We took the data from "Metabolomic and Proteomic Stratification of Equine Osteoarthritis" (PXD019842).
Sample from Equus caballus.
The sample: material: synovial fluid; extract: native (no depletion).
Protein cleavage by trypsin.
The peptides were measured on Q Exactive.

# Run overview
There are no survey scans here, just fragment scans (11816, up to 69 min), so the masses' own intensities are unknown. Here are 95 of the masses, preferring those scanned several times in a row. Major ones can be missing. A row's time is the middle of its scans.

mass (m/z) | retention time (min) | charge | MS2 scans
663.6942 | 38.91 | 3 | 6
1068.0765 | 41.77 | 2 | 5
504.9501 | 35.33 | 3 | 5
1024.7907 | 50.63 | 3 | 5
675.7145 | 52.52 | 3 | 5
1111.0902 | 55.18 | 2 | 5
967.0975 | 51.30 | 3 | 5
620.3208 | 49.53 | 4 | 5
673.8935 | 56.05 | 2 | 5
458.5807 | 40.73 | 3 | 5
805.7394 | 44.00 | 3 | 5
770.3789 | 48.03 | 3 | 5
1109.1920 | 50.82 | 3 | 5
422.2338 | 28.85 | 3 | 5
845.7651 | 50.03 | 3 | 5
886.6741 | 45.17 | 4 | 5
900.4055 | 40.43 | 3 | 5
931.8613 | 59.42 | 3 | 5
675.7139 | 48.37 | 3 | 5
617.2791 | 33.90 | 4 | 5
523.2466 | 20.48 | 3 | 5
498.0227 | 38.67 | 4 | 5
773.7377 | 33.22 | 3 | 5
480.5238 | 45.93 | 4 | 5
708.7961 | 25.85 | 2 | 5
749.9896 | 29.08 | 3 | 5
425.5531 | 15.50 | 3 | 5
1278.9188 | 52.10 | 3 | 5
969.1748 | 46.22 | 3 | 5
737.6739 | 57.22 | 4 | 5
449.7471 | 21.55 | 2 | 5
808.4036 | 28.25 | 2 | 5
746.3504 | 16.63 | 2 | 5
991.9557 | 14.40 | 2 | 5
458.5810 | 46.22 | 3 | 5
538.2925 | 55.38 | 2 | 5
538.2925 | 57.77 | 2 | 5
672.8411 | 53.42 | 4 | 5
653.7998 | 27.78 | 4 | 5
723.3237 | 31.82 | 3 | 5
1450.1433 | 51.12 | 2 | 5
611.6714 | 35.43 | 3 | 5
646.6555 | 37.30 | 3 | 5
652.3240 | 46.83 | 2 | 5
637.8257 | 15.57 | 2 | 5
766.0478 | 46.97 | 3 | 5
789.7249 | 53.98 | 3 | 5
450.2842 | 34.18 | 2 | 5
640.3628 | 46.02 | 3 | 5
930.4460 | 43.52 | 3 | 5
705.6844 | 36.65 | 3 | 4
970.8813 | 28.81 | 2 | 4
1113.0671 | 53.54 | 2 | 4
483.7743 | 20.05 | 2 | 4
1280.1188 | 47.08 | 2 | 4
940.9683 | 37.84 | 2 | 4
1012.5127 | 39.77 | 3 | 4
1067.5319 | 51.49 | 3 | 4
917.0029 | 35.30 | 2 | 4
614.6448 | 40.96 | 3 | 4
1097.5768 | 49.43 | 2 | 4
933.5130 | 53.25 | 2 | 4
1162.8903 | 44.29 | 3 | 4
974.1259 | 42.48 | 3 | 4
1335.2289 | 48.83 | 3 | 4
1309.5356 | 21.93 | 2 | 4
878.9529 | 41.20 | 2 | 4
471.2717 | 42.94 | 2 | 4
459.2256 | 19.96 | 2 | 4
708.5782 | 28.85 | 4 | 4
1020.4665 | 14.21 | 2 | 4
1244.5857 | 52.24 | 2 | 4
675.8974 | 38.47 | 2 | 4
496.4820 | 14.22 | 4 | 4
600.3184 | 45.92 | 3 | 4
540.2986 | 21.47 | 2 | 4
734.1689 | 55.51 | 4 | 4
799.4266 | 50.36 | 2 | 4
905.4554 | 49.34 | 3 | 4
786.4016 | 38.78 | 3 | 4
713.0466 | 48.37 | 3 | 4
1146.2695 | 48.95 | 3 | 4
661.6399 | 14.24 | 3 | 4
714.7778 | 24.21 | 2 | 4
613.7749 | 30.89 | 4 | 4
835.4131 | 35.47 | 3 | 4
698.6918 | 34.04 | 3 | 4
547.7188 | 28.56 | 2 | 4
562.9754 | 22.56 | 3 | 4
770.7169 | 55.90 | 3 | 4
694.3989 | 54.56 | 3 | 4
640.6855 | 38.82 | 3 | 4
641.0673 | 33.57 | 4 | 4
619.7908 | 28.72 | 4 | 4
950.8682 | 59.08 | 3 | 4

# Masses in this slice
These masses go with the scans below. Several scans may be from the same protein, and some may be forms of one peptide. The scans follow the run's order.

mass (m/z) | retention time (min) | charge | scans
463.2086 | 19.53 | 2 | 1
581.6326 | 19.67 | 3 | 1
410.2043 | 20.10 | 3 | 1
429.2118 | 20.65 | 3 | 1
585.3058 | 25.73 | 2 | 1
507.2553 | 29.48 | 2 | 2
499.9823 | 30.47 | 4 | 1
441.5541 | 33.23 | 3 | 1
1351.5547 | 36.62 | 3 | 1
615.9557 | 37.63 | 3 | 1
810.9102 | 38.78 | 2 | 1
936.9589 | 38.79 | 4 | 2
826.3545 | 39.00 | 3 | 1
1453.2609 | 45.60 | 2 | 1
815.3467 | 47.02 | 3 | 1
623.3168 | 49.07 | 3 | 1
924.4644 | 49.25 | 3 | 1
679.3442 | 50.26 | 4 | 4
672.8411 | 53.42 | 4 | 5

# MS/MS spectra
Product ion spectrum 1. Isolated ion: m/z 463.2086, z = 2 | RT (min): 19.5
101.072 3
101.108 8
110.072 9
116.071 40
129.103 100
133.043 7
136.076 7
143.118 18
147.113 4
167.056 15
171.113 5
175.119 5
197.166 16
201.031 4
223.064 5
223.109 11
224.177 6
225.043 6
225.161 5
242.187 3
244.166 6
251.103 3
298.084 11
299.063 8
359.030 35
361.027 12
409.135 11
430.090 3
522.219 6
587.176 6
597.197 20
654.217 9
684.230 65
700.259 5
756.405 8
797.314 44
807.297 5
Call: KLSPSDC[+57.0215]P with a sodium ion in place of a proton (+21.982 Da) (unlocalised), probability 0.90
Labelled peaks: 101.108: a1, 116.071: y1, 133.043: C(cam) immonium, 224.177: b2-H2O, 225.161: b2-NH3, 242.187: b2, 409.135: int. SPSD[+21.9819], 597.197: y5, 684.230: y6, 797.314: y7

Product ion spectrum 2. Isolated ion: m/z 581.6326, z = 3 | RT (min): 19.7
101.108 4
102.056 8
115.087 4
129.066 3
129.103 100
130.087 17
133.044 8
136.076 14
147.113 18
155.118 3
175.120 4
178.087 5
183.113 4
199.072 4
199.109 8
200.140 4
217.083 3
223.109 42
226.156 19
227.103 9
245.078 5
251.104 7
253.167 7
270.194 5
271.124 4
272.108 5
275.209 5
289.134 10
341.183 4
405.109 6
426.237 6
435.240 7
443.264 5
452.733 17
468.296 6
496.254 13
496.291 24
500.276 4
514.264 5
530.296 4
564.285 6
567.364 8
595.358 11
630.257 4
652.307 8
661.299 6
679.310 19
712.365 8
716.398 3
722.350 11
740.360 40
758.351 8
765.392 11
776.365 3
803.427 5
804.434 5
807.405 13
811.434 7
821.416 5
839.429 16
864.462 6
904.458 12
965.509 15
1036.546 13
Call: EDIRPEVPKDEC[+57.0215]KK, probability 0.99
Labelled peaks: 101.108: K immonium, 102.056: a1, 129.103: y1-H2O, 130.087: y1-NH3, 133.044: C(cam) immonium, 147.113: y1, 217.083: a2, 245.078: b2, 275.209: y2, 341.183: int. PKD, 405.109: int. DEC[+57.0215], 435.240: y3, 452.733: y7²⁺, 496.254: b4-H2O, 496.291: int. IRPE, 500.276: y12³⁺, 514.264: b4, 564.285: y4, 630.257: int. PKDEC[+57.0215], 661.299: y5-H2O, 679.310: y5, 712.365: a6, 722.350: b6-H2O, 740.360: b6, 758.351: int. PKDEC[+57.0215]K, 807.405: y6, 811.434: a7, 821.416: b7-H2O, 839.429: b7, 904.458: y7

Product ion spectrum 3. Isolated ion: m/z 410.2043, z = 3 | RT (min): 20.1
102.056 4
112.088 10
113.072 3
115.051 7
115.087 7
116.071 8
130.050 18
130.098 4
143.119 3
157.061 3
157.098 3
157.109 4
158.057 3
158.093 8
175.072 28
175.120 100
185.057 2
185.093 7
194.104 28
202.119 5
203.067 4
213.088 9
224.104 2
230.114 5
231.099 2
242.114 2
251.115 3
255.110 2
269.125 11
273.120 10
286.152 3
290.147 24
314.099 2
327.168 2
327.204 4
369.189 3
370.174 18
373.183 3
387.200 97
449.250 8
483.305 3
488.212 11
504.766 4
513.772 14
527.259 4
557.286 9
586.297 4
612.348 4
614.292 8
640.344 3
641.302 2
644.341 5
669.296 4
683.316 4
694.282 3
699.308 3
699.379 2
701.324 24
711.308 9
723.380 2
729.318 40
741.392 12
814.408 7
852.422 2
Call: DSERPSGIPDR, probability 0.99
Labelled peaks: 102.056: E immonium, 112.088: R-NH3 immonium, 157.098: int. PS-CO, 157.109: y1-H2O, 158.093: y1-NH3, 175.072: a2, 175.120: y1, 185.057: b2-H2O, 185.093: int. PS, 194.104: y3²⁺, 203.067: b2, 213.088: int. PD, 224.104: int. PSG-H2O, 242.114: int. PSG, 273.120: y2-NH3, 286.152: int. ER, 290.147: y2, 314.099: b3-H2O, 369.189: y3-H2O, 370.174: y3-NH3, 373.183: int. SER, 387.200: y3, 449.250: y8²⁺, 488.212: b4, 504.766: y9-H2O²⁺, 513.772: y9²⁺, 557.286: y10²⁺, 644.341: y6, 701.324: a7, 711.308: b7-H2O, 723.380: y7-H2O, 729.318: b7, 741.392: y7

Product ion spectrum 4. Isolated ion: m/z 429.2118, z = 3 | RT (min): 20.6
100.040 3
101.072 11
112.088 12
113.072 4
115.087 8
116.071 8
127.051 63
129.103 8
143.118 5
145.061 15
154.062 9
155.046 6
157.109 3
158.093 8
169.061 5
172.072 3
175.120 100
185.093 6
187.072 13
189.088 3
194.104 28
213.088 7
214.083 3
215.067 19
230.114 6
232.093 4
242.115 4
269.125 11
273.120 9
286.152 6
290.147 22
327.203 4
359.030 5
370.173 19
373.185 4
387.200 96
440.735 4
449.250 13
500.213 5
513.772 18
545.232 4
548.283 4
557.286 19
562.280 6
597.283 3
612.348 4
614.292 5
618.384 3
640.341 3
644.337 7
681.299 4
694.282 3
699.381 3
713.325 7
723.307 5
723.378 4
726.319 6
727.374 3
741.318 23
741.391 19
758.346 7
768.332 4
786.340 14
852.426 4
Against scan 3, this peptide measures about 57.02 Da heavier. Shared peaks include that scan's y2, y3, y3²⁺, y6, y7, y8²⁺, y9²⁺ and y10²⁺. Moved by the same mass: scan 3's b4 to 545.232, b7 to 786.340.
Call: [+57.0215]-DSERPSGIPDR, probability 0.85
Labelled peaks: 112.088: R-NH3 immonium, 145.061: a1, 157.109: y1-H2O, 158.093: y1-NH3, 175.120: y1, 185.093: int. PS, 194.104: y3²⁺, 213.088: int. PD, 232.093: a2, 242.115: int. PSG, 273.120: b4²⁺, 286.152: int. ER, 290.147: y2, 370.173: y3-NH3, 373.185: int. SER, 387.200: y3, 440.735: y8-NH3²⁺, 449.250: y8²⁺, 513.772: y9²⁺, 545.232: b4, 548.283: y10-H2O²⁺, 557.286: y10²⁺, 644.337: y6, 723.378: y7-H2O, 741.391: y7, 758.346: a7, 768.332: b7-H2O, 786.340: b7

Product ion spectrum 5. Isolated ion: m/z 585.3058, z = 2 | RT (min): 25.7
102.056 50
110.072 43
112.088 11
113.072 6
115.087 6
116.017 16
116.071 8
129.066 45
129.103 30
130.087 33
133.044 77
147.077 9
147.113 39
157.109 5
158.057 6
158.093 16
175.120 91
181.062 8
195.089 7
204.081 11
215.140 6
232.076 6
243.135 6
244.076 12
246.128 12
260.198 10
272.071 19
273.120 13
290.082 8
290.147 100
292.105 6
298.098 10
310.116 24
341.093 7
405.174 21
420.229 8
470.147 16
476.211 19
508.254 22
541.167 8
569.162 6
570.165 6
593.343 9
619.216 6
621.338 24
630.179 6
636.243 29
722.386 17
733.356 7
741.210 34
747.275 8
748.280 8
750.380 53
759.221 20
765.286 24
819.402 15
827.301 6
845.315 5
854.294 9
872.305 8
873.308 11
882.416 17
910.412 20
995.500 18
Call: RTSYLEC[+57.0215]IK, probability 0.99
Labelled peaks: 102.056: E immonium, 112.088: R-NH3 immonium, 129.103: y1-H2O, 130.087: y1-NH3, 133.044: C(cam) immonium, 147.113: y1, 260.198: y2, 420.229: y3, 508.254: b4, 593.343: a5, 621.338: b5, 722.386: a6, 733.356: b6-NH3, 750.380: b6, 882.416: a7, 910.412: b7
Likely co-fragmented peptide: EC[+57.0215]C[+57.0215]HGDLLEC[+57.0215]ADDR (3+), giving 175.120: y1, 290.082: b2, 290.147: y2, 405.174: y3, 476.211: y4, 636.243: y5, 759.221: b6, 765.286: y6, 872.305: b7

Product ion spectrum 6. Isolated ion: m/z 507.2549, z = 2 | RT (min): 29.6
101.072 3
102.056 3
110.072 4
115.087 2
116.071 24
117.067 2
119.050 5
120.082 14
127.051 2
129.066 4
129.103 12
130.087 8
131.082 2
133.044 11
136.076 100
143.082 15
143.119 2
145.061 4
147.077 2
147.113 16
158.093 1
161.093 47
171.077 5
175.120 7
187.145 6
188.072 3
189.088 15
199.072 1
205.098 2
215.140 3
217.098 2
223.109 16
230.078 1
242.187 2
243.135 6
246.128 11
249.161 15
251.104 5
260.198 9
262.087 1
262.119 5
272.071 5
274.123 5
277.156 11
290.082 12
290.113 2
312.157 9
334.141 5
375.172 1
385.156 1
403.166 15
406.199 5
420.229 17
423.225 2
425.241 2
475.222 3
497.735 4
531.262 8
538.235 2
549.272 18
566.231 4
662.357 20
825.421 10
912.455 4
Compared with scan 5, this peptide measures about 156.10 Da lighter. The peaks in common include scan 5's y1, y2 and y3.
Call: TSYLEC[+57.0215]IK, probability 0.99
Labelled peaks: 102.056: E immonium, 129.103: y1-H2O, 130.087: y1-NH3, 133.044: C(cam) immonium, 136.076: Y immonium, 147.113: y1, 161.093: a2, 171.077: b2-H2O, 189.088: b2, 215.140: int. LE-CO, 223.109: int. SY-CO, 242.187: y2-H2O, 243.135: int. LE, 246.128: int. C[+57.0215]I-CO, 249.161: int. YL-CO, 251.104: int. SY, 260.198: y2, 262.087: int. EC[+57.0215]-CO, 272.071: int. EC[+57.0215]-H2O, 274.123: int. C[+57.0215]I, 277.156: int. YL, 290.082: int. EC[+57.0215], 334.141: b3-H2O, 385.156: int. LEC[+57.0215]-H2O, 403.166: int. LEC[+57.0215], 406.199: int. YLE, 420.229: y3, 531.262: y4-H2O, 549.272: y4, 566.231: int. YLEC[+57.0215], 662.357: y5, 825.421: y6, 912.455: y7

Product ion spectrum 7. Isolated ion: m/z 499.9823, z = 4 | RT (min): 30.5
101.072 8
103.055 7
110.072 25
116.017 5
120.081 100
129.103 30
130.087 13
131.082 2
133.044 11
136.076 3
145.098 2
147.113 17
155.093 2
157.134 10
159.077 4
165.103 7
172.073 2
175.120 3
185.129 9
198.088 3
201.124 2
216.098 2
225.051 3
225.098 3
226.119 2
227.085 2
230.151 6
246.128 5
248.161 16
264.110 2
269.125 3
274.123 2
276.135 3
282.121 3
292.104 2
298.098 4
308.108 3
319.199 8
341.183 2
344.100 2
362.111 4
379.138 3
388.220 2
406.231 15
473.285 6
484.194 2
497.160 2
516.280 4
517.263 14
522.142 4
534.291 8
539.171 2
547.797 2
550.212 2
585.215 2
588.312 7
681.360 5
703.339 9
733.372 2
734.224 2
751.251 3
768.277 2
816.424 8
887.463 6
Call: NGSHC[+57.0215]PDKFC[+57.0215]LFQSATK, probability 0.99
Labelled peaks: 101.072: Q immonium, 110.072: H immonium, 120.081: F immonium, 129.103: y1-H2O, 130.087: y1-NH3, 131.082: int. SA-CO, 133.044: C(cam) immonium, 147.113: y1, 159.077: int. SA, 172.073: b2, 198.088: int. QS-H2O, 216.098: int. QS, 225.098: int. SH, 230.151: y2-H2O, 246.128: int. C[+57.0215]L-CO, 248.161: y2, 264.110: int. GSH-H2O, 274.123: int. C[+57.0215]L, 276.135: int. FQ, 282.121: int. GSH, 298.098: int. HC[+57.0215], 308.108: int. FC[+57.0215], 319.199: y3, 341.183: y6²⁺, 379.138: b4-NH3, 388.220: y4-H2O, 406.231: y4, 516.280: y5-H2O, 517.263: y5-NH3, 534.291: y5, 539.171: b5-NH3, 681.360: y6, 751.251: b7-NH3, 768.277: b7

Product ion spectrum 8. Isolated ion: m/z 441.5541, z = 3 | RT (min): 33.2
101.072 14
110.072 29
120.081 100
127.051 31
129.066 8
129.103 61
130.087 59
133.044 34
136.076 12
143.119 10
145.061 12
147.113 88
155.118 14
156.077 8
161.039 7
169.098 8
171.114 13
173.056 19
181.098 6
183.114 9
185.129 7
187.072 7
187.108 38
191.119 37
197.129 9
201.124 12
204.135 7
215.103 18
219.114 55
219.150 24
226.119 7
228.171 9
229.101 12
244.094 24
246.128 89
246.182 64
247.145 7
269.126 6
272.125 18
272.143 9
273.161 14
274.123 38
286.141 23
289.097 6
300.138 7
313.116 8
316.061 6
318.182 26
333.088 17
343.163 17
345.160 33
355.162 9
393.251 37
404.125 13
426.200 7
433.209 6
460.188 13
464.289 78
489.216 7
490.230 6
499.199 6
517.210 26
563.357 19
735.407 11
Call: C[+57.0215]LADGAGDVAFVK, probability 0.99
Labelled peaks: 101.072: int. GA-CO, 120.081: F immonium, 129.066: int. GA, 129.103: y1-H2O, 130.087: y1-NH3, 133.044: a1, 143.119: int. VA-CO, 145.061: int. DG-CO, 147.113: y1, 171.114: int. VA, 173.056: int. DG, 185.129: int. LA, 187.072: int. AD, 187.108: int. DV-CO, 191.119: int. AF-CO, 197.129: y3²⁺, 215.103: int. DV, 219.114: int. AF, 219.150: int. FV-CO, 228.171: y2-H2O, 244.094: int. ADG, 246.128: a2, 246.182: y2, 247.145: int. FV, 272.125: int. GDV, 274.123: b2, 286.141: int. DVA, 318.182: int. VAF, 343.163: int. AGDV, 345.160: b3, 393.251: y3, 433.209: int. DVAF, 460.188: b4, 464.289: y4, 489.216: a5, 499.199: b5-H2O, 517.210: b5, 563.357: y5, 735.407: y7

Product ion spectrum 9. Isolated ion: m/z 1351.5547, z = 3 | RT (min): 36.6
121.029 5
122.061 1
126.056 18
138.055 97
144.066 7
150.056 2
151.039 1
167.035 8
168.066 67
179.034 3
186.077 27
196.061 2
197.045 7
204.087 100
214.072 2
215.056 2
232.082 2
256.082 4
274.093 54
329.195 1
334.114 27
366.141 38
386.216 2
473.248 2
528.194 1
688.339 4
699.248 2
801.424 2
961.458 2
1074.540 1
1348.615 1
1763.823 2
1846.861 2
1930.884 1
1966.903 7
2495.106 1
Call: NSTLC[+57.0215]NLC[+57.0215]IGSASGPGR plus an N-glycan near 2288 Da; its composition is open, taking the precursor as the M+1 isotope peak, probability 0.90
Labelled peaks: 138.055: ox HexNAc fragment, 144.066: ox HexNAc fragment, 168.066: ox HexNAc-2H2O, 186.077: ox HexNAc-H2O, 204.087: ox HexNAc, 274.093: ox NeuAc-H2O, 329.195: y3, 366.141: ox HexHexNAc, 386.216: y4, 473.248: y5, 528.194: ox Hex2HexNAc, 688.339: y8, 801.424: y9, 961.458: y10, 1074.540: y11, 1348.615: y13, 1763.823: Y0, 1966.903: Y1

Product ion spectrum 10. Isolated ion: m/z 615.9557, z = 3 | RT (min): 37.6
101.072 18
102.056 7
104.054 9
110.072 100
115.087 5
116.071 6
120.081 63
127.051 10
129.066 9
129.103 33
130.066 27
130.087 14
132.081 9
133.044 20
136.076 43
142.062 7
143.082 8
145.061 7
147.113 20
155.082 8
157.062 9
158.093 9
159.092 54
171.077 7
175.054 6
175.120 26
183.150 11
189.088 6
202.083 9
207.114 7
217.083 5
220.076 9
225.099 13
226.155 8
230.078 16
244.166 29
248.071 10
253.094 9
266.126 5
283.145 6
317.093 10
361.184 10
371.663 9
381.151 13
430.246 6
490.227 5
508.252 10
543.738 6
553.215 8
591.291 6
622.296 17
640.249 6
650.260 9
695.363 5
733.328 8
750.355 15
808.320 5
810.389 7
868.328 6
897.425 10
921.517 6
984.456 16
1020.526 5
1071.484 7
Call: [+57.0215]-DGWHSWPIDHQWPK, probability 0.65 / D[+57.0215]GWHSWPIDHQWPK, probability 0.05
These differ only in where the modification sits.
Labelled peaks, taking the likeliest candidate: 101.072: Q immonium, 110.072: H immonium, 129.103: y1-H2O, 130.087: y1-NH3, 145.061: a1, 147.113: y1, 159.092: W immonium, 202.083: a2, 207.114: y3-NH3²⁺, 226.155: y2-H2O, 230.078: b2, 244.166: y2, 381.151: int. DHQ, 430.246: y3, 553.215: b4, 591.291: int. PIDHQ, 640.249: b5, 695.363: y5, 808.320: b6-H2O, 810.389: y6, 1020.526: y8

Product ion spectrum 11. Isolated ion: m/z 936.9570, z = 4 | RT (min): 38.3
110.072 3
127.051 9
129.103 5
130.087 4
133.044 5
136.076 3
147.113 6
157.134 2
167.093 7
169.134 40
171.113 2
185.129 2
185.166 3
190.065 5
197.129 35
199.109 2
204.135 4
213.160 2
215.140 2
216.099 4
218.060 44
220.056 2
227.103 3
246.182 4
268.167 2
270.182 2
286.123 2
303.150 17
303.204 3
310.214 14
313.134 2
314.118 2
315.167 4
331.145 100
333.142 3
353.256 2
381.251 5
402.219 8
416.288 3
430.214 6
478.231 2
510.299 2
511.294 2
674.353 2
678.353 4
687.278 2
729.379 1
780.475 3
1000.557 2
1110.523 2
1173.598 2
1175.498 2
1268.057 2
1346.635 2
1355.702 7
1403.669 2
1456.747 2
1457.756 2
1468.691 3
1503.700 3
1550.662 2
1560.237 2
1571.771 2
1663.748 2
Call: C[+57.0215]GLVPVLAENYETRPGSAC[+57.0215]VDTPEEGYH[+57.0215]AVAVVK, probability 0.40
Labelled peaks: 110.072: H immonium, 129.103: y1-H2O, 130.087: y1-NH3, 133.044: a1, 136.076: Y immonium, 147.113: y1, 157.134: int. LA-CO, 169.134: int. VP-CO, 171.113: int. GL, 185.129: int. LA, 185.166: int. LV-CO, 190.065: a2, 197.129: int. VP, 199.109: int. TP, 213.160: int. LV, 216.099: int. GSA, 218.060: b2, 227.103: int. PE, 246.182: y2, 270.182: int. GLV, 303.150: a3, 310.214: int. LVP, 313.134: b3-H2O, 331.145: b3, 381.251: int. PVLA, 402.219: a4, 416.288: y4, 430.214: b4, 678.353: y12²⁺, 780.475: y7, 1000.557: y9, 1110.523: b30³⁺, 1346.635: y24²⁺, 1355.702: y12, 1403.669: y25²⁺, 1456.747: y13, 1457.756: y13 M+1, 1503.700: y27²⁺, 1560.237: y28²⁺, 1571.771: y14

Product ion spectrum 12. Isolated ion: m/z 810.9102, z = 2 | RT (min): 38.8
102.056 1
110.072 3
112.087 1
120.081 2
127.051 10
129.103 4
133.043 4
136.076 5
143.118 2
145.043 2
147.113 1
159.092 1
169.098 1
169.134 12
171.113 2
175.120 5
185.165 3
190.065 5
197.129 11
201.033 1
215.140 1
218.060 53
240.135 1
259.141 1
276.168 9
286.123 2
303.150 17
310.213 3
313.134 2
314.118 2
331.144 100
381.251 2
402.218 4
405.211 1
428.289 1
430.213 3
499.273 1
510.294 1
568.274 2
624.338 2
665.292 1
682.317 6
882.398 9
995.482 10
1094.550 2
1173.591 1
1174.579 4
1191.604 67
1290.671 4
Call: C[+57.0215]GLVPVLAENYETR, probability 0.99
Labelled peaks: 102.056: E immonium, 112.087: R-NH3 immonium, 133.043: a1, 136.076: Y immonium, 143.118: int. GL-CO, 169.134: int. VP-CO, 171.113: int. GL, 175.120: y1, 190.065: a2, 197.129: int. VP, 218.060: b2, 259.141: y2-NH3, 276.168: y2, 303.150: a3, 310.213: int. LVP, 313.134: b3-H2O, 331.144: b3, 381.251: int. PVLA, 402.218: a4, 405.211: y3, 430.213: b4, 510.294: int. PVLAE, 568.274: y4, 624.338: int. PVLAEN, 665.292: y5-NH3, 682.317: y5, 882.398: y7, 995.482: y8, 1094.550: y9, 1173.591: y10-H2O, 1174.579: y10-NH3, 1191.604: y10, 1290.671: y11

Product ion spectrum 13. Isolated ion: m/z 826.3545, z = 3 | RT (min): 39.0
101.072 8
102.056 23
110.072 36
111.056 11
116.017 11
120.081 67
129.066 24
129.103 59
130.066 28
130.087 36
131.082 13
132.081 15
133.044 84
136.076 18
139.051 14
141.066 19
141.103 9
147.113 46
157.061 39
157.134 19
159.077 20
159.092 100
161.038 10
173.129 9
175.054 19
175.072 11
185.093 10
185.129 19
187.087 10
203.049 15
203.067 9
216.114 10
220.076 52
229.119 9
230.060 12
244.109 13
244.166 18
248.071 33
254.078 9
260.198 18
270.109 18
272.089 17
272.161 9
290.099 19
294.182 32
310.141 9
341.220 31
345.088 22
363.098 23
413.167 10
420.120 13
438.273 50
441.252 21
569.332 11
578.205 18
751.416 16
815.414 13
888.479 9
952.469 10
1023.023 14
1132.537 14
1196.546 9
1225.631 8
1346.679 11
Call: C[+57.0215]SDGWSSDATTLDEHGAM[+15.9949]VFFK, probability 0.90
Labelled peaks: 101.072: int. GA-CO, 102.056: E immonium, 110.072: H immonium, 120.081: F immonium, 129.066: int. GA, 129.103: y1-H2O, 130.087: y1-NH3, 133.044: a1, 147.113: y1, 157.061: int. SS-H2O, 159.092: W immonium, 175.072: int. SS, 203.067: int. SD, 216.114: int. GW-CO, 220.076: a2, 229.119: int. LD, 230.060: b2-H2O, 244.109: int. GW, 248.071: b2, 272.089: int. SSD-H2O, 290.099: int. SSD, 294.182: y2, 345.088: b3-H2O, 363.098: b3, 420.120: b4, 441.252: y3, 751.416: y7-CH4SO, 815.414: y7, 888.479: y8-CH4SO, 952.469: y8, 1196.546: y10, 1346.679: y12-CH4SO

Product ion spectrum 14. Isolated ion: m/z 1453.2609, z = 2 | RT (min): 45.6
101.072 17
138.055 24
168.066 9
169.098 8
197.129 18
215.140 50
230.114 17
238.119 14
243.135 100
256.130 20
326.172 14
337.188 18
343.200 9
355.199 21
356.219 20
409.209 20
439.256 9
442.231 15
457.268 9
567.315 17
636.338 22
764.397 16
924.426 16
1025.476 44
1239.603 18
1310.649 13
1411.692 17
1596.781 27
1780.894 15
Call: LELTQPASVSVALGQTATITC[+57.0215]QGGIFDK, probability 0.90
Labelled peaks: 101.072: Q immonium, 169.098: int. PA, 215.140: a2, 230.114: int. TQ, 238.119: int. PAS-H2O, 243.135: b2, 256.130: int. PAS, 343.200: int. LTQ, 355.199: int. PASV, 356.219: b3, 409.209: y3, 439.256: b4-H2O, 442.231: int. PASVS, 457.268: b4, 567.315: b5-H2O, 636.338: y6, 764.397: y7, 924.426: y8, 1025.476: y9, 1239.603: y11, 1310.649: y12, 1411.692: y13, 1596.781: y15, 1780.894: y17

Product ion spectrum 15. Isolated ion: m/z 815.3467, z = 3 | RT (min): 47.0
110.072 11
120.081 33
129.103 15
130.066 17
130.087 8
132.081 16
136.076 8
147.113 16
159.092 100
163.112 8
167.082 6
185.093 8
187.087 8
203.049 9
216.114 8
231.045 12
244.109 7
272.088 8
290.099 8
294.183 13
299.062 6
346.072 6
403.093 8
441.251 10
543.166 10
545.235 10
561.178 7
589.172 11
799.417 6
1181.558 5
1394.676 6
Call: C[+39.9949]SDGWSSDATTLDEHGAMVFFK, probability 0.40
Labelled peaks: 110.072: H immonium, 120.081: F immonium, 129.103: y1-H2O, 130.087: y1-NH3, 147.113: y1, 159.092: W immonium, 203.049: a2, 216.114: int. GW-CO, 231.045: b2, 244.109: int. GW, 272.088: int. SSD-H2O, 290.099: int. SSD, 294.183: y2, 346.072: b3, 403.093: b4, 441.251: y3, 561.178: a5, 589.172: b5, 799.417: y7, 1394.676: y12

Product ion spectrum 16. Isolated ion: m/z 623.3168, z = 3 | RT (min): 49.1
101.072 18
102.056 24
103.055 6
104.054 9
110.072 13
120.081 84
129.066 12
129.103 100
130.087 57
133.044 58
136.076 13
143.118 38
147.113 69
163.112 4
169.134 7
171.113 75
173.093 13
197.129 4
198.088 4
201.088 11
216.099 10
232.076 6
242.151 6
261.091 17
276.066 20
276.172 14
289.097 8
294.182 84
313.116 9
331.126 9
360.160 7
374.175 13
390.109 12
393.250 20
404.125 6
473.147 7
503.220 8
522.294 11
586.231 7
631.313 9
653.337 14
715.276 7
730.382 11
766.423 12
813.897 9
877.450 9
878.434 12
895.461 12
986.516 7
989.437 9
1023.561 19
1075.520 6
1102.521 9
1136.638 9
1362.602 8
Call: LGAC[+57.0215]DNTLKELMEVFK, probability 0.99
Labelled peaks: 101.072: int. GA-CO, 102.056: E immonium, 104.054: M immonium, 120.081: F immonium, 129.066: int. GA, 129.103: y1-H2O, 130.087: y1-NH3, 133.044: C(cam) immonium, 143.118: a2, 147.113: y1, 171.113: b2, 197.129: y3²⁺, 198.088: int. NT-H2O, 216.099: int. NT, 232.076: int. AC[+57.0215], 242.151: b3, 261.091: int. ME, 276.066: int. C[+57.0215]D, 276.172: y2-H2O, 289.097: int. GAC[+57.0215], 294.182: y2, 313.116: int. DNT-H2O, 331.126: int. DNT, 360.160: int. MEV, 374.175: int. ELM, 390.109: int. C[+57.0215]DN, 393.250: y3, 404.125: int. GAC[+57.0215]D, 503.220: int. ELME, 522.294: y4, 653.337: y5, 715.276: b7-NH3, 766.423: y6, 813.897: y13²⁺, 877.450: y7-H2O, 878.434: y7-NH3, 895.461: y7, 1023.561: y8, 1102.521: b10, 1136.638: y9

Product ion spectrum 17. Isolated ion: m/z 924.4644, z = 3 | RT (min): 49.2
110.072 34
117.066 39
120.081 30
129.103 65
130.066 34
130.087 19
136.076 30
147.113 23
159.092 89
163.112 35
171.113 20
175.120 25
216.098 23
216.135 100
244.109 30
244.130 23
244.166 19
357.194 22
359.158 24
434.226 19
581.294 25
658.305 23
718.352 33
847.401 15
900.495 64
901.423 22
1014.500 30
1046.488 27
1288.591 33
Call: [+57.0215]-SVDGKEDLIWGLLNQAQEHFGTEK, probability 0.35
Labelled peaks: 110.072: H immonium, 117.066: a1, 120.081: F immonium, 129.103: y1-H2O, 130.066: y2-NH3²⁺, 130.087: y1-NH3, 147.113: y1, 159.092: W immonium, 171.113: int. GL, 216.135: a2, 244.109: int. WG, 244.130: b2, 357.194: int. IWG, 359.158: b3, 434.226: y4, 581.294: y5, 718.352: y6, 847.401: y7, 901.423: b8, 1014.500: b9, 1046.488: y9, 1288.591: y11

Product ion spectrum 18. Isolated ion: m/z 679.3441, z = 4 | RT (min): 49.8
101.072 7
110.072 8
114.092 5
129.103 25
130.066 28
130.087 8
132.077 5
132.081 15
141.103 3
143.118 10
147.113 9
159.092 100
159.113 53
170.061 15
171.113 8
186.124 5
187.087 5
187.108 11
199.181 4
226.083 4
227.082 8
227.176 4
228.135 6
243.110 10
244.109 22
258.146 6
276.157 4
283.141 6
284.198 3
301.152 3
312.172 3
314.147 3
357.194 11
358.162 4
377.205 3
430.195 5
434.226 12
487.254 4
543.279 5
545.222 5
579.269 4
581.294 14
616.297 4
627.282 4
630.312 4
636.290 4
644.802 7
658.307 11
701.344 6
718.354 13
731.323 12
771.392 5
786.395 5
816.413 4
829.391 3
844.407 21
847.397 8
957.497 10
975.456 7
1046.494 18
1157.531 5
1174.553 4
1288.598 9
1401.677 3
Call: SVDGKEDLIWGLLNQAQEHFGTEK, probability 0.99
Labelled peaks: 101.072: Q immonium, 110.072: H immonium, 129.103: y1-H2O, 130.087: y1-NH3, 143.118: int. GL-CO, 147.113: y1, 159.092: W immonium, 159.113: a2, 171.113: int. GL, 186.124: int. GK, 187.108: b2, 199.181: int. LI-CO, 227.176: int. LI, 228.135: int. LN, 243.110: int. NQ, 244.109: int. WG, 258.146: y2-H2O, 276.157: y2, 283.141: y7³⁺, 284.198: int. GLL, 301.152: int. DGK, 314.147: int. NQA, 357.194: int. IWG, 358.162: int. EDL, 377.205: y3, 430.195: int. DGKE, 434.226: y4, 487.254: b5, 579.269: y10-NH3²⁺, 581.294: y5, 616.297: b6, 636.290: y11-NH3²⁺, 644.802: y11²⁺, 701.344: y12²⁺, 718.354: y6, 731.323: b7, 786.395: y14²⁺, 816.413: a8, 829.391: y7-H2O, 844.407: b8, 847.397: y7, 957.497: b9, 975.456: y8, 1046.494: y9, 1157.531: y10-NH3, 1174.553: y10, 1288.598: y11, 1401.677: y12

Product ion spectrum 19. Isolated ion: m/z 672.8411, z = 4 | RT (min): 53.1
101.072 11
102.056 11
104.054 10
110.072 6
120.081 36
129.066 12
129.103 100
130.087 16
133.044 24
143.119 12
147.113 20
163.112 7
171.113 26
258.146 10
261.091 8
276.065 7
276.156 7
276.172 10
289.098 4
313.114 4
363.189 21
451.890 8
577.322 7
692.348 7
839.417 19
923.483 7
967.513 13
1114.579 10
Compared with scan 16, the neutral mass is about 820.41 Da heavier. The peaks in common include that scan's b2 and y1. Moved by the same mass: that scan's y2 to 1114.579 (y9 here).
Call: LGAC[+57.0215]DNTLKELMEVFKFDTISEK, probability 0.90
Labelled peaks: 101.072: int. GA-CO, 102.056: E immonium, 104.054: M immonium, 120.081: F immonium, 129.066: int. GA, 129.103: y1-H2O, 130.087: y1-NH3, 133.044: C(cam) immonium, 143.119: a2, 147.113: y1, 171.113: b2, 258.146: y2-H2O, 261.091: int. ME, 276.065: int. C[+57.0215]D, 276.156: y2, 276.172: int. FK, 289.098: int. GAC[+57.0215], 363.189: y3, 577.322: y5, 692.348: y6, 839.417: y7, 967.513: y8, 1114.579: y9

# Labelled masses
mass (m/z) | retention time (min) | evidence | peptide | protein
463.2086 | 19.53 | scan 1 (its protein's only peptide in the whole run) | KLSPSDC[+57.0215]P + a sodium ion in place of a proton (+21.982 Da) (site open) | Ig-like domain-containing protein (A0A9L0SVH0) (rests on one peptide)
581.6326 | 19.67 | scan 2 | EDIRPEVPKDEC[+57.0215]KK | TF
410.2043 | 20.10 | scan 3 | DSERPSGIPDR | IGL
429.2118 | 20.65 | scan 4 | [+57.0215]-DSERPSGIPDR | IGL
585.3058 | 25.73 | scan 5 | RTSYLEC[+57.0215]IK | TF
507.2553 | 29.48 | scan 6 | TSYLEC[+57.0215]IK | TF
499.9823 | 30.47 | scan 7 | NGSHC[+57.0215]PDKFC[+57.0215]LFQSATK | TF
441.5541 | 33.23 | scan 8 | C[+57.0215]LADGAGDVAFVK | TF
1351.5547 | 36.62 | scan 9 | NSTLC[+57.0215]NLC[+57.0215]IGSASGPGR plus an N-glycan near 2288 Da; its composition is open, taking the precursor as the M+1 isotope peak | TF
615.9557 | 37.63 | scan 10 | [+57.0215]-DGWHSWPIDHQWPK (uncertain) | HPX, if the peptide is right
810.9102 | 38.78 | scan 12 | C[+57.0215]GLVPVLAENYETR | TF
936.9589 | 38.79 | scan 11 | C[+57.0215]GLVPVLAENYETRPGSAC[+57.0215]VDTPEEGYH[+57.0215]AVAVVK (only a guess) | a variant or close relative of TF, if the peptide is right
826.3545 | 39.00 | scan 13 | C[+57.0215]SDGWSSDATTLDEHGAM[+15.9949]VFFK | HPX
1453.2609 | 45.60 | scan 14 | LELTQPASVSVALGQTATITC[+57.0215]QGGIFDK | IGL
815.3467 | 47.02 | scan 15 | C[+39.9949]SDGWSSDATTLDEHGAMVFFK (only a guess) | HPX, if the peptide is right
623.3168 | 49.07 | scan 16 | LGAC[+57.0215]DNTLKELMEVFK | SERPINC1
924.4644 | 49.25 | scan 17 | [+57.0215]-SVDGKEDLIWGLLNQAQEHFGTEK (only a guess) | TF, if the peptide is right
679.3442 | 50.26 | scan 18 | SVDGKEDLIWGLLNQAQEHFGTEK | TF
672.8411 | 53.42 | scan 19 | LGAC[+57.0215]DNTLKELMEVFKFDTISEK | SERPINC1

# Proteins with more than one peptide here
- Scans 2, 5, 6, 7, 8, 9, 12 and 18: 8 peptides of Serotransferrin (TF, P27425). These scans cover residues 58-66, 215-227, 276-299, 349-362, 423-436, 515-531 and 638-654 of its 706 residues. Scans 11 and 17 may belong here too.
- Scans 3, 4 and 14: 2 peptides of Immmunoglobulin lambda light chain variable region (IGL, A0A0A1E417). These scans cover residues 21-48 and 69-79 of its 221 residues.
- Scans 16 and 19: 2 peptides of Antithrombin-III (SERPINC1, A0A9L0S3J2). These scans cover residues 186-208 of its 524 residues.